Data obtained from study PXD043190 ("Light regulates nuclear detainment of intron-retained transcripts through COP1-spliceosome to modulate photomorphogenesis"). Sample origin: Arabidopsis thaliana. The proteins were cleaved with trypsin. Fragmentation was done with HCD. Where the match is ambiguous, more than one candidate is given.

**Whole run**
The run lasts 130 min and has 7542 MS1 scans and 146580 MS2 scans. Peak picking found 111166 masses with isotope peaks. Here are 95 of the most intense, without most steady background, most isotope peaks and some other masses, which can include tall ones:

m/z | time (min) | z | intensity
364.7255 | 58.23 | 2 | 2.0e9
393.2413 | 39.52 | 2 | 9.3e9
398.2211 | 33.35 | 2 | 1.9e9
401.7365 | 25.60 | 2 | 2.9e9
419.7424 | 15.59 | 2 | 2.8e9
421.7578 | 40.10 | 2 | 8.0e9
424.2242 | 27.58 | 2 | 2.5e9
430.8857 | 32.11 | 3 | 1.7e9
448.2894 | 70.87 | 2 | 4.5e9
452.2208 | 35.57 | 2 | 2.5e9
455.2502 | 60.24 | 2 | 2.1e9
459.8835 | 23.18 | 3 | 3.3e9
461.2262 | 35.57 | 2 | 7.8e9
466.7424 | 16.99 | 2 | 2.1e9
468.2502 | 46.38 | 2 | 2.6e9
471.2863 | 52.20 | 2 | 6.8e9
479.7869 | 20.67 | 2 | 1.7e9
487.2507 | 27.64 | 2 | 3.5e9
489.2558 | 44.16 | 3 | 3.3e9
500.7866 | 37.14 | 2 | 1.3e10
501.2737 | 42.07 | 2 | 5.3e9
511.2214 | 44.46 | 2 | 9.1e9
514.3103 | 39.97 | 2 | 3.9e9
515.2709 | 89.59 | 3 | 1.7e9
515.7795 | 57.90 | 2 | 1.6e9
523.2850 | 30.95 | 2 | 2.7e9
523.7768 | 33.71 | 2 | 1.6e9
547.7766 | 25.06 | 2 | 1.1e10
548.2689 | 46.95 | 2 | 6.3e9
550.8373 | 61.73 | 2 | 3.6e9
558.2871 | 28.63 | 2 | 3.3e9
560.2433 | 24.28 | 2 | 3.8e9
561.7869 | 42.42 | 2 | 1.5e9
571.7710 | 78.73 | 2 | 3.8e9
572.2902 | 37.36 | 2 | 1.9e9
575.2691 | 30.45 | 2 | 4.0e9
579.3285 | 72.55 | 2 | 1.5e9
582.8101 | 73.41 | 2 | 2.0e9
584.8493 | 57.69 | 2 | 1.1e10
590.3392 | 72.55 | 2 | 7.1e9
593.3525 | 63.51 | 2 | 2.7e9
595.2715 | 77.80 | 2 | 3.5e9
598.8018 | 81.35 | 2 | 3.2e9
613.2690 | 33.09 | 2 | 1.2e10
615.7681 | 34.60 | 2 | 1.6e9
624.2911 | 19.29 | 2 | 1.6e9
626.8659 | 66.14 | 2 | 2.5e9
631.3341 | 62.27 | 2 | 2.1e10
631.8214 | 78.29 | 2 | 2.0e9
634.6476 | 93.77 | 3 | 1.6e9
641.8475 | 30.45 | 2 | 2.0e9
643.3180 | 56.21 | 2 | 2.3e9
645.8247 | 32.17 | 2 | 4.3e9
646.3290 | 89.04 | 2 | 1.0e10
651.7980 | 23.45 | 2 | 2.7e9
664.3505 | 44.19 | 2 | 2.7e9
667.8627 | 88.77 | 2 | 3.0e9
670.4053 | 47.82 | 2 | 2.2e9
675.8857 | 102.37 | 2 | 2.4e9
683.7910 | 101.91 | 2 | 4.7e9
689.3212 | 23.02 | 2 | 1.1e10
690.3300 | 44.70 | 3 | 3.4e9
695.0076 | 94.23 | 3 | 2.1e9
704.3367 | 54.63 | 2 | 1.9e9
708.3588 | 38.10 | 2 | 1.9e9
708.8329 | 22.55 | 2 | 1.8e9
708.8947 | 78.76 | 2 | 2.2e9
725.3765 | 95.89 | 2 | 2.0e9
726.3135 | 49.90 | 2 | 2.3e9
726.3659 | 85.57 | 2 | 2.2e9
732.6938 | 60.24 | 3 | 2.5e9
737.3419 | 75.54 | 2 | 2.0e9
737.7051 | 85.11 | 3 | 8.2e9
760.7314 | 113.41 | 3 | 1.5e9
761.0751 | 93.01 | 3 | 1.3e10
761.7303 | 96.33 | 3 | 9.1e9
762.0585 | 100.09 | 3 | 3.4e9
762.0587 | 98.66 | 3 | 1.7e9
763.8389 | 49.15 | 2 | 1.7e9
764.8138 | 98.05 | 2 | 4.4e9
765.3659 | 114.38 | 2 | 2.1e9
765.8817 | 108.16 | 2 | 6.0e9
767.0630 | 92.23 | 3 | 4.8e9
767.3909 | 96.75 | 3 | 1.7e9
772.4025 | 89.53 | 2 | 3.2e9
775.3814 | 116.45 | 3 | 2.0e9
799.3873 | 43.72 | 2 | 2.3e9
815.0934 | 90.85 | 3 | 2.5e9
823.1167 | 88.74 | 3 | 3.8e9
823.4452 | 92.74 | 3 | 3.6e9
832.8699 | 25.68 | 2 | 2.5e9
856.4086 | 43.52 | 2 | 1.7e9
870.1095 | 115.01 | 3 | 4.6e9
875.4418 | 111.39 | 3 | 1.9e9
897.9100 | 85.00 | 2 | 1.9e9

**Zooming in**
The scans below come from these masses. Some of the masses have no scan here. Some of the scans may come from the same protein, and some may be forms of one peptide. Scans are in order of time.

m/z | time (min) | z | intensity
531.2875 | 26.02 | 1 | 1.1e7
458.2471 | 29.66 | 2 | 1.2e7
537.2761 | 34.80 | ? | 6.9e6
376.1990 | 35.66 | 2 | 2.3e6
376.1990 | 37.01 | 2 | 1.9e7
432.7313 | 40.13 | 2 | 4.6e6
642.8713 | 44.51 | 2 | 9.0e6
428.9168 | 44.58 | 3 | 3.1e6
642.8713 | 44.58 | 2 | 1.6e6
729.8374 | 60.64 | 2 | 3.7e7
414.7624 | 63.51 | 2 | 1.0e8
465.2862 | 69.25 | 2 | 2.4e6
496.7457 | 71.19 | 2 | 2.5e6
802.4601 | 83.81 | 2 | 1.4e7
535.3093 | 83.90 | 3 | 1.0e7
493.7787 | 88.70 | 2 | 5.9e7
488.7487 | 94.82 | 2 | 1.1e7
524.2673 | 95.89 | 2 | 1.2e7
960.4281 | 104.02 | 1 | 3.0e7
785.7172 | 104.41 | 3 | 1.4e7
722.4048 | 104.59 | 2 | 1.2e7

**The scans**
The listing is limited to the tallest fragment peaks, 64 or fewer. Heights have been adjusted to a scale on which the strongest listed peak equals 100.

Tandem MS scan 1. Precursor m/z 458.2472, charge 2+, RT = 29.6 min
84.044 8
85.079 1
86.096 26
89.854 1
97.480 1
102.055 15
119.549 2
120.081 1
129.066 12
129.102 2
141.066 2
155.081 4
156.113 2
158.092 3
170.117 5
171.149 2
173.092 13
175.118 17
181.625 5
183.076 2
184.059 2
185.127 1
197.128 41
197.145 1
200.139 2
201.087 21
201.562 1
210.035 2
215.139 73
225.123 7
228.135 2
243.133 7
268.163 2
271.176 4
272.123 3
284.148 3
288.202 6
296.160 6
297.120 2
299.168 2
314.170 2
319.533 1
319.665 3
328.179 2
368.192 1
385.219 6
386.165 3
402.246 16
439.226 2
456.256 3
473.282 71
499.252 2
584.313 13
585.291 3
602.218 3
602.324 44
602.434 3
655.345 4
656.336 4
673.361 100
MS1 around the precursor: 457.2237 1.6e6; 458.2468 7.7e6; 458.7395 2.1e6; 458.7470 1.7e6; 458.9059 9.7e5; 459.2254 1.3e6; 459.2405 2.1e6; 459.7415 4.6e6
Annotation: 175.118 -> y_1 +R | 288.202 -> y_2 +L | 402.246 -> y_3 +N | 473.282 -> y_4 +A | 602.324 -> y_5 +E | 673.361 -> y_6 +A | 243.133 -> b_2 +EI | 314.170 -> b_3 +A | 158.092 -> y_1-NH3 | 271.176 -> y_2-NH3 | 385.219 -> y_3-NH3 | 456.256 -> y_4-NH3 | 584.313 -> y_5-H2O | 585.291 -> y_5-NH3 | 655.345 -> y_6-H2O | 656.336 -> y_6-NH3 | 328.179 -> y_6-H2O++ | 225.123 -> b_2-H2O | 296.160 -> b_3-H2O | 102.055 -> a_1 | 215.139 -> a_2 | 173.092 -> AE-CO internal | 183.076 -> AE-H2O internal | 185.127 -> IA internal | 200.139 -> NL-CO internal | 201.087 -> AE internal | 228.135 -> NL internal | 272.123 -> AEA internal | 299.168 -> ANL internal | 386.165 -> AEAN internal | 84.044 -> immonium E-H2O | 86.096 -> immonium L/I
Leading candidate: EIAEANLR
P(correct): 99%

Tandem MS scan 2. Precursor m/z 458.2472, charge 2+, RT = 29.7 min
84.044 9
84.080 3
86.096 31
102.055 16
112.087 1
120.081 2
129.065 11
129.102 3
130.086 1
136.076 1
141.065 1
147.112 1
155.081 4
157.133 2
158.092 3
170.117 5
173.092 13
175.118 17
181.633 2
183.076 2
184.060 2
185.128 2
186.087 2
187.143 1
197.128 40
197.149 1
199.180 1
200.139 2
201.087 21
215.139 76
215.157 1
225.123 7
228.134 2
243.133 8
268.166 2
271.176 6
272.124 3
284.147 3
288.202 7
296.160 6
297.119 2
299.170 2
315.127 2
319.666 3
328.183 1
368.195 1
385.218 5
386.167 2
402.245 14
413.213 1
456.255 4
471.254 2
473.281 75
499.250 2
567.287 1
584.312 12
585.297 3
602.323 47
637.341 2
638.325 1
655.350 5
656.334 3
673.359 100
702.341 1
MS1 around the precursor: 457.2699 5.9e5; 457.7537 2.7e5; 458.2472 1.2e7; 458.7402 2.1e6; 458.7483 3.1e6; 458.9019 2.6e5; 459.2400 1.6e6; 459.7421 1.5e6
Same precursor as scan 1 and at about the same time. The peaks in common include scan 1's b_2, y_1, y_2, y_3, y_4, y_5 and y_6.
Annotation: 175.118 -> y_1 +R | 288.202 -> y_2 +L | 402.245 -> y_3 +N | 473.281 -> y_4 +A | 602.323 -> y_5 +E | 673.359 -> y_6 +A | 243.133 -> b_2 +EI | 158.092 -> y_1-NH3 | 271.176 -> y_2-NH3 | 385.218 -> y_3-NH3 | 456.255 -> y_4-NH3 | 584.312 -> y_5-H2O | 585.297 -> y_5-NH3 | 655.350 -> y_6-H2O | 656.334 -> y_6-NH3 | 225.123 -> b_2-H2O | 296.160 -> b_3-H2O | 102.055 -> a_1 | 215.139 -> a_2 | 157.133 -> IA-CO internal | 173.092 -> AE-CO internal | 183.076 -> AE-H2O internal | 185.128 -> IA internal | 186.087 -> AN internal | 200.139 -> NL-CO internal | 201.087 -> AE internal | 228.134 -> NL internal | 272.124 -> AEA internal | 297.119 -> EAN-H2O internal | 299.170 -> ANL internal | 315.127 -> EAN internal | 386.167 -> AEAN internal | 84.044 -> immonium E-H2O | 86.096 -> immonium L/I | 112.087 -> immonium R-NH3
Leading candidate: EIAEANLR
P(correct): 99%

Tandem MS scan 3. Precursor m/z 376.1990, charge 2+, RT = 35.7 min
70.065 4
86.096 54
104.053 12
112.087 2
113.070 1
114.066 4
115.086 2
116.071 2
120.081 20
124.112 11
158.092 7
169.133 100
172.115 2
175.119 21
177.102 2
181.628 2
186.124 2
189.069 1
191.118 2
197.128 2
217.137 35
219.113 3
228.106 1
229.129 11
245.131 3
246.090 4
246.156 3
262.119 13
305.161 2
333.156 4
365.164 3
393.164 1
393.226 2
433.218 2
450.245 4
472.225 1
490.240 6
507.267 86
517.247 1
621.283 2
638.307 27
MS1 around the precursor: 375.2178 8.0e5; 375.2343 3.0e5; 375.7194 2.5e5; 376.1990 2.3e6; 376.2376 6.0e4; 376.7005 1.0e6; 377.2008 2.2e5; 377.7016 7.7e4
Annotation: 175.119 -> y_1 +R | 246.156 -> y_2 +A | 393.226 -> y_3 +F | 450.245 -> y_4 +G | 507.267 -> y_5 +G | 638.307 -> y_6 +M | 245.131 -> b_2 +LM | 158.092 -> y_1-NH3 | 229.129 -> y_2-NH3 | 433.218 -> y_4-NH3 | 490.240 -> y_5-NH3 | 621.283 -> y_6-NH3 | 217.137 -> a_2 | 189.069 -> MG internal | 191.118 -> FA-CO internal | 219.113 -> FA internal | 246.090 -> MGG internal | 262.119 -> GGF internal | 333.156 -> GGFA internal | 86.096 -> immonium L/I | 104.053 -> immonium M | 112.087 -> immonium R-NH3 | 120.081 -> immonium F
Leading candidate: LMGGFAR
P(correct): 99%

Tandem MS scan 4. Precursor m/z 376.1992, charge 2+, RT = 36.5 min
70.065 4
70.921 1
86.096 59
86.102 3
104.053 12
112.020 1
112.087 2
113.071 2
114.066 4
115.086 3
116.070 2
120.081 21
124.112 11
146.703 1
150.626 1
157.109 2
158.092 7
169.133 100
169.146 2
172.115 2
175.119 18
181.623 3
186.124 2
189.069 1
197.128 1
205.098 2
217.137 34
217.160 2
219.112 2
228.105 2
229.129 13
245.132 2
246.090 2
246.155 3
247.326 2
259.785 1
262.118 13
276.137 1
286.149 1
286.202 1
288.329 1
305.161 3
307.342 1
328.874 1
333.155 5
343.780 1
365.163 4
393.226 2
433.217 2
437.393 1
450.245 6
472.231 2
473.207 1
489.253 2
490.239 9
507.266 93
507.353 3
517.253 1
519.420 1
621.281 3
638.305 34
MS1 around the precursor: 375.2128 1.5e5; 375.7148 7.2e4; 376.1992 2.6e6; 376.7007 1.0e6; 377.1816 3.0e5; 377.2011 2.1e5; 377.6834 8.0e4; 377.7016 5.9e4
The same precursor as scan 3. Recurring here: scan 3's b_2, y_1, y_2, y_3, y_4, y_5 and y_6.
Annotation: 175.119 -> y_1 +R | 246.155 -> y_2 +A | 393.226 -> y_3 +F | 450.245 -> y_4 +G | 507.266 -> y_5 +G | 638.305 -> y_6 +M | 245.132 -> b_2 +LM | 157.109 -> y_1-H2O | 158.092 -> y_1-NH3 | 229.129 -> y_2-NH3 | 433.217 -> y_4-NH3 | 490.239 -> y_5-NH3 | 621.281 -> y_6-NH3 | 217.137 -> a_2 | 189.069 -> MG internal | 205.098 -> GF internal | 219.112 -> FA internal | 246.090 -> MGG internal | 262.118 -> GGF internal | 333.155 -> GGFA internal | 86.096 -> immonium L/I | 104.053 -> immonium M | 112.087 -> immonium R-NH3 | 120.081 -> immonium F
Leading candidate: LMGGFAR
P(correct): 99%

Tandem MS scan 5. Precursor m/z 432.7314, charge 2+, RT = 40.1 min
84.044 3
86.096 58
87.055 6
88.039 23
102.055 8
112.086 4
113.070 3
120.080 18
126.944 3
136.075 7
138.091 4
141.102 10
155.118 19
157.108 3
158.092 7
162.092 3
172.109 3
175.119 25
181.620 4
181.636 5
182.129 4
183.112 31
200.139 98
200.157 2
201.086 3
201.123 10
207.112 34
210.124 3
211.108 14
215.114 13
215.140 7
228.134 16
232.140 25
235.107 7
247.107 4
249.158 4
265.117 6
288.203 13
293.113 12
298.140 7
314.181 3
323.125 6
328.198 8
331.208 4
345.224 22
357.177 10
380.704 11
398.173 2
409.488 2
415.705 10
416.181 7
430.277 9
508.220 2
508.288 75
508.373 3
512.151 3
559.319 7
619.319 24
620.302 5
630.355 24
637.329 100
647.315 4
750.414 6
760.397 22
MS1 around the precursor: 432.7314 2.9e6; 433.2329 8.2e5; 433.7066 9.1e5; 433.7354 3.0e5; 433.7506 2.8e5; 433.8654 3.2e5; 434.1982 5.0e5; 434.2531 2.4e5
Annotation: 175.119 -> y_1 +R | 232.140 -> y_2 +G | 331.208 -> y_3 +V | 430.277 -> y_4 +V | 559.319 -> y_5 +E | 630.355 -> y_6 +A | 235.107 -> b_2 +SF | 157.108 -> y_1-H2O | 158.092 -> y_1-NH3 | 215.114 -> y_2-NH3 | 314.181 -> y_3-NH3 | 760.397 -> y_7-NH3 | 380.704 -> y_7-NH3++ | 207.112 -> a_2 | 84.044 -> immonium E-H2O | 102.055 -> immonium E | 112.086 -> immonium R-NH3 | 120.080 -> immonium F
Leading candidate: SFAEVVGR
P(correct): 99%

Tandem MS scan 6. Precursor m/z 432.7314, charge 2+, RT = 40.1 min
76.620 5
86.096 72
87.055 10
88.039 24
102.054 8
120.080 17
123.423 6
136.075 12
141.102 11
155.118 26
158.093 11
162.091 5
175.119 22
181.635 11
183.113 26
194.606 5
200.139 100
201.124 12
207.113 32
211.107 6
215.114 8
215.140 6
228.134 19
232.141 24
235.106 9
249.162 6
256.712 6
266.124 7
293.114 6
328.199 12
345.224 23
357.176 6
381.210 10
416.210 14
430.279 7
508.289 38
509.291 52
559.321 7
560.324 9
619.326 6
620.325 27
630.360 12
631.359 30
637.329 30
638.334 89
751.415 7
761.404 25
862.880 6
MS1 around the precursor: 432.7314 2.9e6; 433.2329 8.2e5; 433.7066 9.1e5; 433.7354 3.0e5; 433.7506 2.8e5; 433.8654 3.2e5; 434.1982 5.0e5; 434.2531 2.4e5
Same precursor as scan 5 and at about the same time. Shared peaks include that scan's b_2, y_1, y_2, y_4, y_5 and y_6.
Annotation: 175.119 -> y_1 +R | 232.141 -> y_2 +G | 430.279 -> y_4 +VV | 559.321 -> y_5 +E | 630.360 -> y_6 +A | 235.106 -> b_2 +SF | 158.093 -> y_1-NH3 | 215.114 -> y_2-NH3 | 207.113 -> a_2 | 102.054 -> immonium E | 120.080 -> immonium F
Leading candidate: SFAEVVGR
P(correct): 98%

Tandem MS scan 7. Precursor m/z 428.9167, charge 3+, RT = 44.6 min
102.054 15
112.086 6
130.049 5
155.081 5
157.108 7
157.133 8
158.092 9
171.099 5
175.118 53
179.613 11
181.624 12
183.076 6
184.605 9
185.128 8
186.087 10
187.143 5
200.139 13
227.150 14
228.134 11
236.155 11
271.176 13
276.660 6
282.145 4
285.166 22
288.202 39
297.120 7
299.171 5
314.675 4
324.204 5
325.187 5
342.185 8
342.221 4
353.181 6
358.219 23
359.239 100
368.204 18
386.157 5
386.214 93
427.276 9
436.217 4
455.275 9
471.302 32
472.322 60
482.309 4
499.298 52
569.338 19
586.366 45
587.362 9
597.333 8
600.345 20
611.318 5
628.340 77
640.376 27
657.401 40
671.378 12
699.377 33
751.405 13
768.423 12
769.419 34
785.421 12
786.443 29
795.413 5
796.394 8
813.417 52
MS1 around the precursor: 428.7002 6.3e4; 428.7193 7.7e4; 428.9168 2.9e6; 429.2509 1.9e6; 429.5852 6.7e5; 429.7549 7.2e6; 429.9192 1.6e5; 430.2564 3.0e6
Annotation: 175.118 -> y_1 +R | 288.202 -> y_2 +L | 359.239 -> y_3 +A | 472.322 -> y_4 +L | 586.366 -> y_5 +N | 657.401 -> y_6 +A | 786.443 -> y_7 +E | 285.166 -> b_2 +RQ | 386.214 -> b_3 +T | 499.298 -> b_4 +I | 628.340 -> b_5 +E | 314.675 -> b_5++ | 699.377 -> b_6 +A | 813.417 -> b_7 +N | 157.108 -> y_1-H2O | 158.092 -> y_1-NH3 | 271.176 -> y_2-NH3 | 569.338 -> y_5-NH3 | 640.376 -> y_6-NH3 | 769.419 -> y_7-NH3 | 368.204 -> b_3-H2O | 184.605 -> b_3-H2O++ | 611.318 -> b_5-NH3 | 795.413 -> b_7-H2O | 796.394 -> b_7-NH3 | 358.219 -> a_3 | 471.302 -> a_4 | 600.345 -> a_5 | 671.378 -> a_6 | 785.421 -> a_7 | 157.133 -> LA-CO internal | 185.128 -> LA internal | 186.087 -> AN internal | 200.139 -> NL-CO internal | 228.134 -> NL internal | 299.171 -> ANL internal | 102.054 -> immonium E | 112.086 -> immonium R-NH3
Leading candidate: RQTIEANLALR
P(correct): 99%

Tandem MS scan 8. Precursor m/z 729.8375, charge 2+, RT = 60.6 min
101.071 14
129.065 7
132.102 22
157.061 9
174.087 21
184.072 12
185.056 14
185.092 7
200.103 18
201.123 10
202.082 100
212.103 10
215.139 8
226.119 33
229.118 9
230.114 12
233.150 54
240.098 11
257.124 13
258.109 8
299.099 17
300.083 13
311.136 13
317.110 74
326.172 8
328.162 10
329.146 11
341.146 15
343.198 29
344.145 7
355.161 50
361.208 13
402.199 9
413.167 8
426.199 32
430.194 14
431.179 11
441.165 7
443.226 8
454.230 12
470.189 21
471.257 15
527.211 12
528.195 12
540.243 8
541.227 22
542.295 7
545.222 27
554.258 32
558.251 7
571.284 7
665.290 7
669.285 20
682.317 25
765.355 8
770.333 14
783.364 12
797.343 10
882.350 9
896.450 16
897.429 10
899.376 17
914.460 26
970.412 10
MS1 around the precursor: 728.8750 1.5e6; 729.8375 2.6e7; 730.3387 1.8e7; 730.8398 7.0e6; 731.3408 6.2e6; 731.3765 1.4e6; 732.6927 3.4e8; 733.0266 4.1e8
Annotation: 132.102 -> y_1 +L | 233.150 -> y_2 +T | 361.208 -> y_3 +Q | 914.460 -> y_8 | 202.082 -> b_2 +NS | 317.110 -> b_3 +D | 430.194 -> b_4 +I | 545.222 -> b_5 +D | 770.333 -> b_7 +PQ | 899.376 -> b_8 +E | 970.412 -> b_9 +A | 215.139 -> y_2-H2O | 343.198 -> y_3-H2O | 471.257 -> y_4-H2O | 542.295 -> y_5-H2O | 896.450 -> y_8-H2O | 897.429 -> y_8-NH3 | 184.072 -> b_2-H2O | 185.056 -> b_2-NH3 | 299.099 -> b_3-H2O | 300.083 -> b_3-NH3 | 413.167 -> b_4-NH3 | 527.211 -> b_5-H2O | 528.195 -> b_5-NH3 | 882.350 -> b_8-NH3 | 174.087 -> a_2 | 402.199 -> a_4 | 200.103 -> AQ internal | 201.123 -> DI-CO internal | 212.103 -> QT-H2O internal | 226.119 -> PQ internal | 229.118 -> DI internal | 230.114 -> QT internal | 240.098 -> QE-H2O internal | 257.124 -> QQ internal | 258.109 -> QE internal | 311.136 -> QEA-H2O internal | 326.172 -> IDP internal | 328.162 -> AQQ internal | 329.146 -> QEA internal | 341.146 -> DPQ internal | 344.145 -> DID internal | 355.161 -> PQE internal | 426.199 -> PQEA internal | 431.179 -> SDID internal | 454.230 -> IDPQ internal | 470.189 -> DPQE internal | 554.258 -> PQEAQ internal | 682.317 -> PQEAQQ internal | 101.071 -> immonium Q
Leading candidate: NSDIDPQEAQQTL
P(correct): 99%

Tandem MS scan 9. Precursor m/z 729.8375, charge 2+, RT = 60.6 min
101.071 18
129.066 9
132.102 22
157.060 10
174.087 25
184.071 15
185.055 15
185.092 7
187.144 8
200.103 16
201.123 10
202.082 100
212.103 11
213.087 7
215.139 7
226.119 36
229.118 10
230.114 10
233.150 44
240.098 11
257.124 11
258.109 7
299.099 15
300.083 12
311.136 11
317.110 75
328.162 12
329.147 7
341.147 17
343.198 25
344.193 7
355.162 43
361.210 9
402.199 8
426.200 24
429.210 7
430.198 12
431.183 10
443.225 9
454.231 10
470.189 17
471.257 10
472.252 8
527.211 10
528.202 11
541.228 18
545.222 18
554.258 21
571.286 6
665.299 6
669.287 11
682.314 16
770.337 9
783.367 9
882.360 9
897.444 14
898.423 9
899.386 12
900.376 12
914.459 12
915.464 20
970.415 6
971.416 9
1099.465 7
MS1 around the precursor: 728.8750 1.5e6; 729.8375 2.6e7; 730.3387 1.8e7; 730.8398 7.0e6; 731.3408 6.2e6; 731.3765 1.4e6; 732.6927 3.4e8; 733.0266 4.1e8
The same precursor as scan 8 and at about the same time. The peaks in common include scan 8's b_5, b_7, b_8, b_9, y_1, y_2, y_3 and y_8.
Annotation: 132.102 -> y_1 +L | 233.150 -> y_2 +T | 361.210 -> y_3 +Q | 914.459 -> y_8 | 202.082 -> b_2 +NS | 317.110 -> b_3 +D | 430.198 -> b_4 +I | 545.222 -> b_5 +D | 770.337 -> b_7 +PQ | 899.386 -> b_8 +E | 970.415 -> b_9 +A | 215.139 -> y_2-H2O | 343.198 -> y_3-H2O | 471.257 -> y_4-H2O | 897.444 -> y_8-NH3 | 184.071 -> b_2-H2O | 185.055 -> b_2-NH3 | 299.099 -> b_3-H2O | 300.083 -> b_3-NH3 | 527.211 -> b_5-H2O | 528.202 -> b_5-NH3 | 882.360 -> b_8-NH3 | 174.087 -> a_2 | 402.199 -> a_4 | 185.092 -> DP-CO internal | 200.103 -> AQ internal | 201.123 -> DI-CO internal | 212.103 -> QT-H2O internal | 213.087 -> DP internal | 226.119 -> PQ internal | 229.118 -> DI internal | 230.114 -> QT internal | 240.098 -> QE-H2O internal | 257.124 -> QQ internal | 258.109 -> QE internal | 311.136 -> QEA-H2O internal | 328.162 -> AQQ internal | 329.147 -> QEA internal | 341.147 -> DPQ internal | 355.162 -> PQE internal | 426.200 -> PQEA internal | 429.210 -> AQQT internal | 454.231 -> IDPQ internal | 470.189 -> DPQE internal | 554.258 -> PQEAQ internal | 682.314 -> PQEAQQ internal | 101.071 -> immonium Q
Leading candidate: NSDIDPQEAQQTL
P(correct): 99%

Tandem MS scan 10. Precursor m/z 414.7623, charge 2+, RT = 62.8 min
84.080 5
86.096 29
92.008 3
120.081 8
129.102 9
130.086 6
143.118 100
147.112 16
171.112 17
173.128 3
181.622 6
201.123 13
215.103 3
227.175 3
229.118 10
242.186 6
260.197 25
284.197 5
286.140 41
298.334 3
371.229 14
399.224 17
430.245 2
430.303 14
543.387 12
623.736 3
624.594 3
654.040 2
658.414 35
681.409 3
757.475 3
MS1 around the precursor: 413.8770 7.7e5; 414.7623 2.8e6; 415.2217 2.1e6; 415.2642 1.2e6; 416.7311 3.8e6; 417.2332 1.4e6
Annotation: 147.112 -> y_1 +K | 260.197 -> y_2 +L | 430.303 -> y_4 +GI | 543.387 -> y_5 +I | 658.414 -> y_6 +D | 757.475 -> y_7 +V | 171.112 -> b_2 +AV | 286.140 -> b_3 +D | 399.224 -> b_4 +I | 129.102 -> y_1-H2O | 130.086 -> y_1-NH3 | 242.186 -> y_2-H2O | 143.118 -> a_2 | 371.229 -> a_4 | 201.123 -> DI-CO internal | 215.103 -> VD internal | 227.175 -> IL internal | 229.118 -> DI internal | 284.197 -> IGI internal | 84.080 -> immonium K-NH3 | 86.096 -> immonium L/I
Leading candidate: AVDIGILK
P(correct): 99%

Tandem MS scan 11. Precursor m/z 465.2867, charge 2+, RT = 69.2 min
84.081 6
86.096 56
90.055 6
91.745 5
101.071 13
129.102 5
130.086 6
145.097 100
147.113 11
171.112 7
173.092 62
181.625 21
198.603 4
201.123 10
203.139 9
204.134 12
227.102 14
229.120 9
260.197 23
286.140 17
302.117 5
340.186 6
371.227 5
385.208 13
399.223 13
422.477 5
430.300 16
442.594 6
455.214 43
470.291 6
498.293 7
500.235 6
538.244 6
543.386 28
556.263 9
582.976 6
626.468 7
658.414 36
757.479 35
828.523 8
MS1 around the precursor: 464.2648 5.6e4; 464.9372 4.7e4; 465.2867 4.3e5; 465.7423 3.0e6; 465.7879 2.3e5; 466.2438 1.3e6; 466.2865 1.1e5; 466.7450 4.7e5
Compared with scan 10, the neutral mass is about 101.05 Da heavier. Shared peaks include that scan's y_1, y_2, y_4, y_5, y_6 and y_7.
Annotation: 147.113 -> y_1 +K | 260.197 -> y_2 +L | 430.300 -> y_4 +GI | 543.386 -> y_5 +I | 658.414 -> y_6 +D | 757.479 -> y_7 +V | 828.523 -> y_8 +A | 173.092 -> b_2 +TA | 129.102 -> y_1-H2O | 130.086 -> y_1-NH3 | 145.097 -> a_2 | 171.112 -> AV internal | 201.123 -> DI-CO internal | 229.120 -> DI internal | 286.140 -> AVD internal | 385.208 -> VDIG internal | 399.223 -> AVDI internal | 84.081 -> immonium K-NH3 | 86.096 -> immonium L/I
Leading candidate: TAVDIGILK
P(correct): 99%

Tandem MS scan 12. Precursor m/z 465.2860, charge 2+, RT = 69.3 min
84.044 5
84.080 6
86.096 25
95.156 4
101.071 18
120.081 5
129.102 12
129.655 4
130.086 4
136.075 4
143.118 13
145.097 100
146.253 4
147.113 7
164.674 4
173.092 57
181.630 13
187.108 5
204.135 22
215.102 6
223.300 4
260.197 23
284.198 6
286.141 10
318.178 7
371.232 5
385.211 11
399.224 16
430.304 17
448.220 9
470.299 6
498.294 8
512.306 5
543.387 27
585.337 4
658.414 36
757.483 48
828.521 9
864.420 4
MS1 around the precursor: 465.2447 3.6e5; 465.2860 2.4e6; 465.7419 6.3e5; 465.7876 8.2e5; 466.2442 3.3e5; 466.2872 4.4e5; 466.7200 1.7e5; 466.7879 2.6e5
The same precursor as scan 11 and at about the same time. Recurring here: that scan's b_2, y_1, y_2, y_4, y_5, y_6, y_7 and y_8.
Annotation: 147.113 -> y_1 +K | 260.197 -> y_2 +L | 430.304 -> y_4 +GI | 543.387 -> y_5 +I | 658.414 -> y_6 +D | 757.483 -> y_7 +V | 828.521 -> y_8 +A | 173.092 -> b_2 +TA | 129.102 -> y_1-H2O | 130.086 -> y_1-NH3 | 145.097 -> a_2 | 187.108 -> VD-CO internal | 215.102 -> VD internal | 284.198 -> IGI internal | 286.141 -> AVD internal | 385.211 -> VDIG internal | 399.224 -> AVDI internal | 84.080 -> immonium K-NH3 | 86.096 -> immonium L/I
Leading candidate: TAVDIGILK
P(correct): 99%

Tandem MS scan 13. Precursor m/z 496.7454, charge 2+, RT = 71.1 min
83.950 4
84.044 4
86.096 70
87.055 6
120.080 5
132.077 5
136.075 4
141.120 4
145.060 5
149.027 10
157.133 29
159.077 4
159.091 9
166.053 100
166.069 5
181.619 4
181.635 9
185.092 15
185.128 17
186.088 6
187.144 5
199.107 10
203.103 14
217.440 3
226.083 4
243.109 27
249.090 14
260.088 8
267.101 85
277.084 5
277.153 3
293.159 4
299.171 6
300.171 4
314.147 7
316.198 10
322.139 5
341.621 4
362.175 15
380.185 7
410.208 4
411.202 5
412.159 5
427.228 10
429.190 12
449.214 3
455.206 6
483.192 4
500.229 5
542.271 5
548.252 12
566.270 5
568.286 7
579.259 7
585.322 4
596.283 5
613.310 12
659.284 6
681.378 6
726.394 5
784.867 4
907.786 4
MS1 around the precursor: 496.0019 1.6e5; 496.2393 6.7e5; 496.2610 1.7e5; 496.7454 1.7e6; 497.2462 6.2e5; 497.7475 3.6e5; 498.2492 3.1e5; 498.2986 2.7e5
Annotation: 166.053 -> y_1 +M(ox) | 267.101 -> y_2 +T | 380.185 -> y_3 +L | 566.270 -> y_4 +W | 185.128 -> b_2 +LA | 299.171 -> b_3 +N | 427.228 -> b_4 +Q | 613.310 -> b_5 +W | 726.394 -> b_6 +L | 203.103 -> y_2-CH4SO | 249.090 -> y_2-H2O | 362.175 -> y_3-H2O | 548.252 -> y_4-H2O | 410.208 -> b_4-NH3 | 596.283 -> b_5-NH3 | 157.133 -> a_2 | 186.088 -> AN internal | 243.109 -> NQ internal | 300.171 -> WL internal | 314.147 -> ANQ internal | 429.190 -> NQW internal | 500.229 -> ANQW internal | 542.271 -> NQWL internal | 84.044 -> immonium Q-NH3 | 86.096 -> immonium L/I | 87.055 -> immonium N | 159.091 -> immonium W
Leading candidate: LANQWLTM(ox)
P(correct): 99%

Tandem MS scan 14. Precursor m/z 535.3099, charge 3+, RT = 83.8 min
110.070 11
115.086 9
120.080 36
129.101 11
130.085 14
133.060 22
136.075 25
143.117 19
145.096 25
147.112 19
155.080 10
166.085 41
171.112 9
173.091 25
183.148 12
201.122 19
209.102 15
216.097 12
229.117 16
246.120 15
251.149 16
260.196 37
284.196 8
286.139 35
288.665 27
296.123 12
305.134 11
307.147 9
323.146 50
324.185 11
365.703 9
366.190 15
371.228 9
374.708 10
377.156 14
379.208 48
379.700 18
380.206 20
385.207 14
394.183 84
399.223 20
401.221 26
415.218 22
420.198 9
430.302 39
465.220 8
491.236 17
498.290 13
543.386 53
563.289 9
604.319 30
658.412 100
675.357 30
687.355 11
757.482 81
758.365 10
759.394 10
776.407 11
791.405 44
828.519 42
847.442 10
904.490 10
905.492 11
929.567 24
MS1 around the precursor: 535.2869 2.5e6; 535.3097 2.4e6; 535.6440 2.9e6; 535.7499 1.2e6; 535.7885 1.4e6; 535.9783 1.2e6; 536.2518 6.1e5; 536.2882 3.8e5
Against scan 11, the neutral mass is about 674.35 Da heavier. The peaks in common include that scan's y_1, y_2, y_4, y_5, y_6, y_7 and y_8. Shifted by that mass: scan 11's b_2 to 847.442 (b_9 here).
Annotation: 147.112 -> y_1 +K | 260.196 -> y_2 +L | 430.302 -> y_4 +GI | 543.386 -> y_5 +I | 658.412 -> y_6 +D | 757.482 -> y_7 +V | 828.519 -> y_8 +A | 929.567 -> y_9 +T | 323.146 -> b_3 +ANH | 394.183 -> b_4 +A | 491.236 -> b_5 +P | 246.120 -> b_5++ | 604.319 -> b_6 +I | 675.357 -> b_7 +A | 776.407 -> b_8 +T | 847.442 -> b_9 +A | 129.101 -> y_1-H2O | 130.085 -> y_1-NH3 | 305.134 -> b_3-H2O | 377.156 -> b_4-NH3 | 379.700 -> b_8-H2O++ | 415.218 -> b_9-H2O++ | 366.190 -> a_4 | 143.117 -> AV-CO internal | 145.096 -> AT-CO internal | 155.080 -> AT-H2O internal | 171.112 -> AV internal | 173.091 -> AT internal | 201.122 -> DI-CO internal | 209.102 -> HA internal | 229.117 -> DI internal | 284.196 -> IGI internal | 286.139 -> AVD internal | 385.207 -> VDIG internal | 399.223 -> AVDI internal | 420.198 -> NHAP internal | 110.070 -> immonium H
Leading candidate: ANHAPIATAVDIGILK
P(correct): 99%

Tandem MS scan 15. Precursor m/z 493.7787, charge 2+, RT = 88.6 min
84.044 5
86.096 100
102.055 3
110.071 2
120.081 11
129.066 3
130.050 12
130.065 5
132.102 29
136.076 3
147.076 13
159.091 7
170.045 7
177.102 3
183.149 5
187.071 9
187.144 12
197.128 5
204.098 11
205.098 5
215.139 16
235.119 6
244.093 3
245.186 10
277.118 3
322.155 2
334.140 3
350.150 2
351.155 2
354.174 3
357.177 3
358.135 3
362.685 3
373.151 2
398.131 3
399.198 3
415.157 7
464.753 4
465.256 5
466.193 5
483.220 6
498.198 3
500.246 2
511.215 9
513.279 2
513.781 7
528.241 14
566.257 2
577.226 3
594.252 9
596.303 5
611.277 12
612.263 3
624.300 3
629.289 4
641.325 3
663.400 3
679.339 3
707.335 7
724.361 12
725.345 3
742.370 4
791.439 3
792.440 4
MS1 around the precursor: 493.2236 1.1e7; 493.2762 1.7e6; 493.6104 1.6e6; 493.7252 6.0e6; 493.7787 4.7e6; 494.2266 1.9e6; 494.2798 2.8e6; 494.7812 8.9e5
Annotation: 132.102 -> y_1 +L | 245.186 -> y_2 +I | 399.198 -> b_4 | 528.241 -> b_5 +E | 641.325 -> b_6 +I | 742.370 -> b_7 +T | 511.215 -> b_5-NH3 | 624.300 -> b_6-NH3 | 724.361 -> b_7-H2O | 725.345 -> b_7-NH3 | 500.246 -> a_5 | 187.144 -> IT-CO internal | 197.128 -> IT-H2O internal | 215.139 -> IT internal | 244.093 -> NE internal | 357.177 -> NEI internal | 358.135 -> NNE internal | 415.157 -> GNNE internal | 84.044 -> immonium E-H2O | 86.096 -> immonium L/I | 102.055 -> immonium E
Leading candidate: IGNNEITIL
P(correct): 99%

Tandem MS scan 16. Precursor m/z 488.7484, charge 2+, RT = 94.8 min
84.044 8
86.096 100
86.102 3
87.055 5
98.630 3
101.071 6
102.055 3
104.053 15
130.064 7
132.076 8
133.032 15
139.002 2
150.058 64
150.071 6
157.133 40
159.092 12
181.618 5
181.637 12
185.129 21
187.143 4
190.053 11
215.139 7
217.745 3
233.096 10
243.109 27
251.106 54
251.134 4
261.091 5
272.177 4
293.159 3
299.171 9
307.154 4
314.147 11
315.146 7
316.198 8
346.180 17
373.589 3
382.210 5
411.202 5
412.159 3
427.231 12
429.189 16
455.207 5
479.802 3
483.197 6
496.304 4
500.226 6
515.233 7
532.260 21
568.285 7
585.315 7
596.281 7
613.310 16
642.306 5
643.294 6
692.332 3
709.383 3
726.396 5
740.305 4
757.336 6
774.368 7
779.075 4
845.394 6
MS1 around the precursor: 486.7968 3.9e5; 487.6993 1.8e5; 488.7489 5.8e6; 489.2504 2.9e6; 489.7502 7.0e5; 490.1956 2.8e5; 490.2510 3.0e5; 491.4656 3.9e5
Compared with scan 13, this peptide measures about 15.99 Da lighter. Recurring here: that scan's b_2, b_3, b_4, b_5 and b_6. Moved by the same mass: scan 13's y_1 to 150.058, y_2 to 251.106.
Annotation: 150.058 -> y_1 +M | 251.106 -> y_2 +T | 185.129 -> b_2 +LA | 299.171 -> b_3 +N | 427.231 -> b_4 +Q | 613.310 -> b_5 +W | 726.396 -> b_6 +L | 233.096 -> y_2-H2O | 346.180 -> y_3-H2O | 532.260 -> y_4-H2O | 774.368 -> y_6-H2O | 845.394 -> y_7-H2O | 596.281 -> b_5-NH3 | 157.133 -> a_2 | 585.315 -> a_5 | 187.143 -> LT-CO internal | 215.139 -> LT internal | 243.109 -> NQ internal | 314.147 -> ANQ internal | 315.146 -> QW internal | 429.189 -> NQW internal | 500.226 -> ANQW internal | 84.044 -> immonium Q-NH3 | 86.096 -> immonium L/I | 87.055 -> immonium N | 101.071 -> immonium Q | 104.053 -> immonium M | 159.092 -> immonium W
Leading candidate: LANQWLTM
P(correct): 99%

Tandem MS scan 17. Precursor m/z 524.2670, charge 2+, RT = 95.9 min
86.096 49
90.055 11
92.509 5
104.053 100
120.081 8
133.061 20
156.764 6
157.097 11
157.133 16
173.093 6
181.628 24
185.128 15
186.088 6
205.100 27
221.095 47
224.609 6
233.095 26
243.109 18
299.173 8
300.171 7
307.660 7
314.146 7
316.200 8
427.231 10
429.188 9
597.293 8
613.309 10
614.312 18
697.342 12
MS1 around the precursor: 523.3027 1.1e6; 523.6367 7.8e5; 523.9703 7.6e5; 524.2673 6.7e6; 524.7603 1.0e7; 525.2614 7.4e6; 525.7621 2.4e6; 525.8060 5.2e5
Compared with scan 16, the neutral mass is about 71.04 Da heavier. Recurring here: that scan's b_2, b_3, b_4 and b_5. Moved by the same mass: scan 16's y_1 to 221.095 (y_2 here).
Annotation: 90.055 -> y_1 +A | 221.095 -> y_2 +M | 185.128 -> b_2 +LA | 299.173 -> b_3 +N | 427.231 -> b_4 +Q | 613.309 -> b_5 +W | 157.133 -> a_2 | 186.088 -> AN internal | 205.100 -> TM-CO internal | 233.095 -> TM internal | 243.109 -> NQ internal | 300.171 -> WL internal | 314.146 -> ANQ internal | 429.188 -> NQW internal | 86.096 -> immonium L/I | 104.053 -> immonium M
Leading candidate: LANQWLTMA
P(correct): 99%

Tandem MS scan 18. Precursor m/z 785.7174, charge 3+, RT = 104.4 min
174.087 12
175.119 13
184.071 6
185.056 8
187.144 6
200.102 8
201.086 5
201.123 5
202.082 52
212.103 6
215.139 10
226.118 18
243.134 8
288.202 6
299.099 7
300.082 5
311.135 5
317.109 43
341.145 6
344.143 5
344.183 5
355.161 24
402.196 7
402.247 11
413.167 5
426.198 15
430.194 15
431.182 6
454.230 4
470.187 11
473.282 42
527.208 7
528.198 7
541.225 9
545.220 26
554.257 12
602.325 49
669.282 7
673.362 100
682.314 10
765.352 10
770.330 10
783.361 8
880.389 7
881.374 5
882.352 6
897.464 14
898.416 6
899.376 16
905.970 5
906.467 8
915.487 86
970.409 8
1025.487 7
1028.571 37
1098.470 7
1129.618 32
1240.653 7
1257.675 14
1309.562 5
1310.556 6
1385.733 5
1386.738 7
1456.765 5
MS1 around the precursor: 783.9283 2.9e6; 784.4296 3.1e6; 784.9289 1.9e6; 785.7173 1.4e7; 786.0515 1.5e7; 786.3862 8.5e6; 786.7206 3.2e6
Relative to scan 8, the neutral mass is about 896.47 Da heavier. Shared peaks include scan 8's b_2, b_3, b_4, b_5, b_7, b_8 and b_9. Moved by the same mass: scan 8's y_1 to 1028.571 (y_9 here), y_2 to 1129.618 (y_10 here), y_3 to 1257.675 (y_11 here).
Annotation: 175.119 -> y_1 +R | 288.202 -> y_2 +L | 402.247 -> y_3 +N | 473.282 -> y_4 +A | 602.325 -> y_5 +E | 673.362 -> y_6 +A | 915.487 -> y_8 +EI | 1028.571 -> y_9 +L | 1129.618 -> y_10 +T | 1257.675 -> y_11 +Q | 1385.733 -> y_12 +Q | 1456.765 -> y_13 +A | 905.970 -> y_16++ +PQE | 202.082 -> b_2 +NS | 317.109 -> b_3 +D | 430.194 -> b_4 +I | 545.220 -> b_5 +D | 770.330 -> b_7 +PQ | 899.376 -> b_8 +E | 970.409 -> b_9 +A | 1098.470 -> b_10 +Q | 1240.653 -> y_11-NH3 | 184.071 -> b_2-H2O | 185.056 -> b_2-NH3 | 299.099 -> b_3-H2O | 300.082 -> b_3-NH3 | 413.167 -> b_4-NH3 | 527.208 -> b_5-H2O | 528.198 -> b_5-NH3 | 882.352 -> b_8-NH3 | 1309.562 -> b_12-H2O | 1310.556 -> b_12-NH3 | 174.087 -> a_2 | 402.196 -> a_4 | 187.144 -> TL-CO internal | 200.102 -> AQ internal | 201.086 -> EA internal | 215.139 -> TL internal | 226.118 -> PQ internal | 243.134 -> LE internal | 341.145 -> DPQ internal | 344.143 -> DID internal | 344.183 -> TLE internal | 355.161 -> PQE internal | 426.198 -> PQEA internal | 454.230 -> IDPQ internal | 470.187 -> DPQE internal | 554.257 -> PQEAQ internal | 682.314 -> PQEAQQ internal | 906.467 -> y_16++ iso1 | 1386.738 -> y_12 iso1
Leading candidate: NSDIDPQEAQQTLEIAEANLR
P(correct): 99%

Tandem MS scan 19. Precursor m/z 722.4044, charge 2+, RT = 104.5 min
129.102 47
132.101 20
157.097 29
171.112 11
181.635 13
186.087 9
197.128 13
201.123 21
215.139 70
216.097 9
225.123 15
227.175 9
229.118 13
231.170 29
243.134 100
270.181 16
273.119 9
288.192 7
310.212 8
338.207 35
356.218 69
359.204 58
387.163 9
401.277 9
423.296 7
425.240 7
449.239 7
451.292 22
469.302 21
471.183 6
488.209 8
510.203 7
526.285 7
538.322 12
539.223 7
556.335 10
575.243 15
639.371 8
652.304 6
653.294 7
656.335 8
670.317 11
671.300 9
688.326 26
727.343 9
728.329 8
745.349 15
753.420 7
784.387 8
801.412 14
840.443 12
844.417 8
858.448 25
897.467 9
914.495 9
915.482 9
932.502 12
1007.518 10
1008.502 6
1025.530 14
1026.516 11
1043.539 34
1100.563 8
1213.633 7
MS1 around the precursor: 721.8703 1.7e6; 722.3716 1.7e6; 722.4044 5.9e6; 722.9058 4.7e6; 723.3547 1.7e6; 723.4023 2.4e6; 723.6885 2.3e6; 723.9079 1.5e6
Annotation: 132.101 -> y_1 +L | 231.170 -> y_2 +V | 288.192 -> y_3 +G | 401.277 -> y_4 +I | 243.134 -> b_2 +EI | 356.218 -> b_3 +I | 469.302 -> b_4 +L | 556.335 -> b_5 +S | 858.448 -> b_8 +TNS | 915.482 -> b_9 +G | 1043.539 -> b_10 +Q | 1213.633 -> b_12 +IG | 270.181 -> y_3-H2O | 225.123 -> b_2-H2O | 338.207 -> b_3-H2O | 451.292 -> b_4-H2O | 538.322 -> b_5-H2O | 639.371 -> b_6-H2O | 753.420 -> b_7-H2O | 840.443 -> b_8-H2O | 897.467 -> b_9-H2O | 1025.530 -> b_10-H2O | 1026.516 -> b_10-NH3 | 215.139 -> a_2 | 129.102 -> GV-CO internal | 157.097 -> GV internal | 171.112 -> IG internal | 186.087 -> GQ internal | 201.123 -> LS internal | 216.097 -> TN internal | 227.175 -> II internal | 273.119 -> SGQ internal | 387.163 -> NSGQ internal
Leading candidate: EIILSTNSGQIGVL
P(correct): 99%

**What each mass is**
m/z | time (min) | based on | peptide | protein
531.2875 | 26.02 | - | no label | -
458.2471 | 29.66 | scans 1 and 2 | EIAEANLR | atpE
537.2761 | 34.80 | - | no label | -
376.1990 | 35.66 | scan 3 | LMGGFAR | atpE
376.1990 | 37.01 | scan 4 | LMGGFAR | atpE
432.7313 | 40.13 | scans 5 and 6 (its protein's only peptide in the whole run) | SFAEVVGR | glycerophosphodiester phosphodiesterase (A0A7G2E4L5) (or a close relative) (rests on one peptide)
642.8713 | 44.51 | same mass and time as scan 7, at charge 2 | RQTIEANLALR | atpE
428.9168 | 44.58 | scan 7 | RQTIEANLALR | atpE
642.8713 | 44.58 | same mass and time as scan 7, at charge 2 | RQTIEANLALR | atpE
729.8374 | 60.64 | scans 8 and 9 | NSDIDPQEAQQTL | atpE
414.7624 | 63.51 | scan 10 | AVDIGILK | atpE
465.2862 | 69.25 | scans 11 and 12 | TAVDIGILK | atpE
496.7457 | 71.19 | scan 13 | LANQWLTM(ox) | atpE
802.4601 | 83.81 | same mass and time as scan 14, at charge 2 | ANHAPIATAVDIGILK | atpE
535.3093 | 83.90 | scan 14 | ANHAPIATAVDIGILK | atpE
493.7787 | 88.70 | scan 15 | IGNNEITIL | atpE
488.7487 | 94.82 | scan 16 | LANQWLTM | atpE
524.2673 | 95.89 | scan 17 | LANQWLTMA | atpE
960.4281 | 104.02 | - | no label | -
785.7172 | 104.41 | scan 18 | NSDIDPQEAQQTLEIAEANLR | atpE
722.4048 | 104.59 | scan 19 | EIILSTNSGQIGVL | atpE

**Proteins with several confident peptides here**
- Scans 1, 2, 3, 4, 7, 8, 9, 10, 11, 12, 13, 14, 15, 16, 17, 18 and 19: 12 peptides of ATP synthase epsilon chain, chloroplastic (atpE, P09468). These scans cover residues 21-50, 53-77, 84-104 and 110-120 of its 132 residues.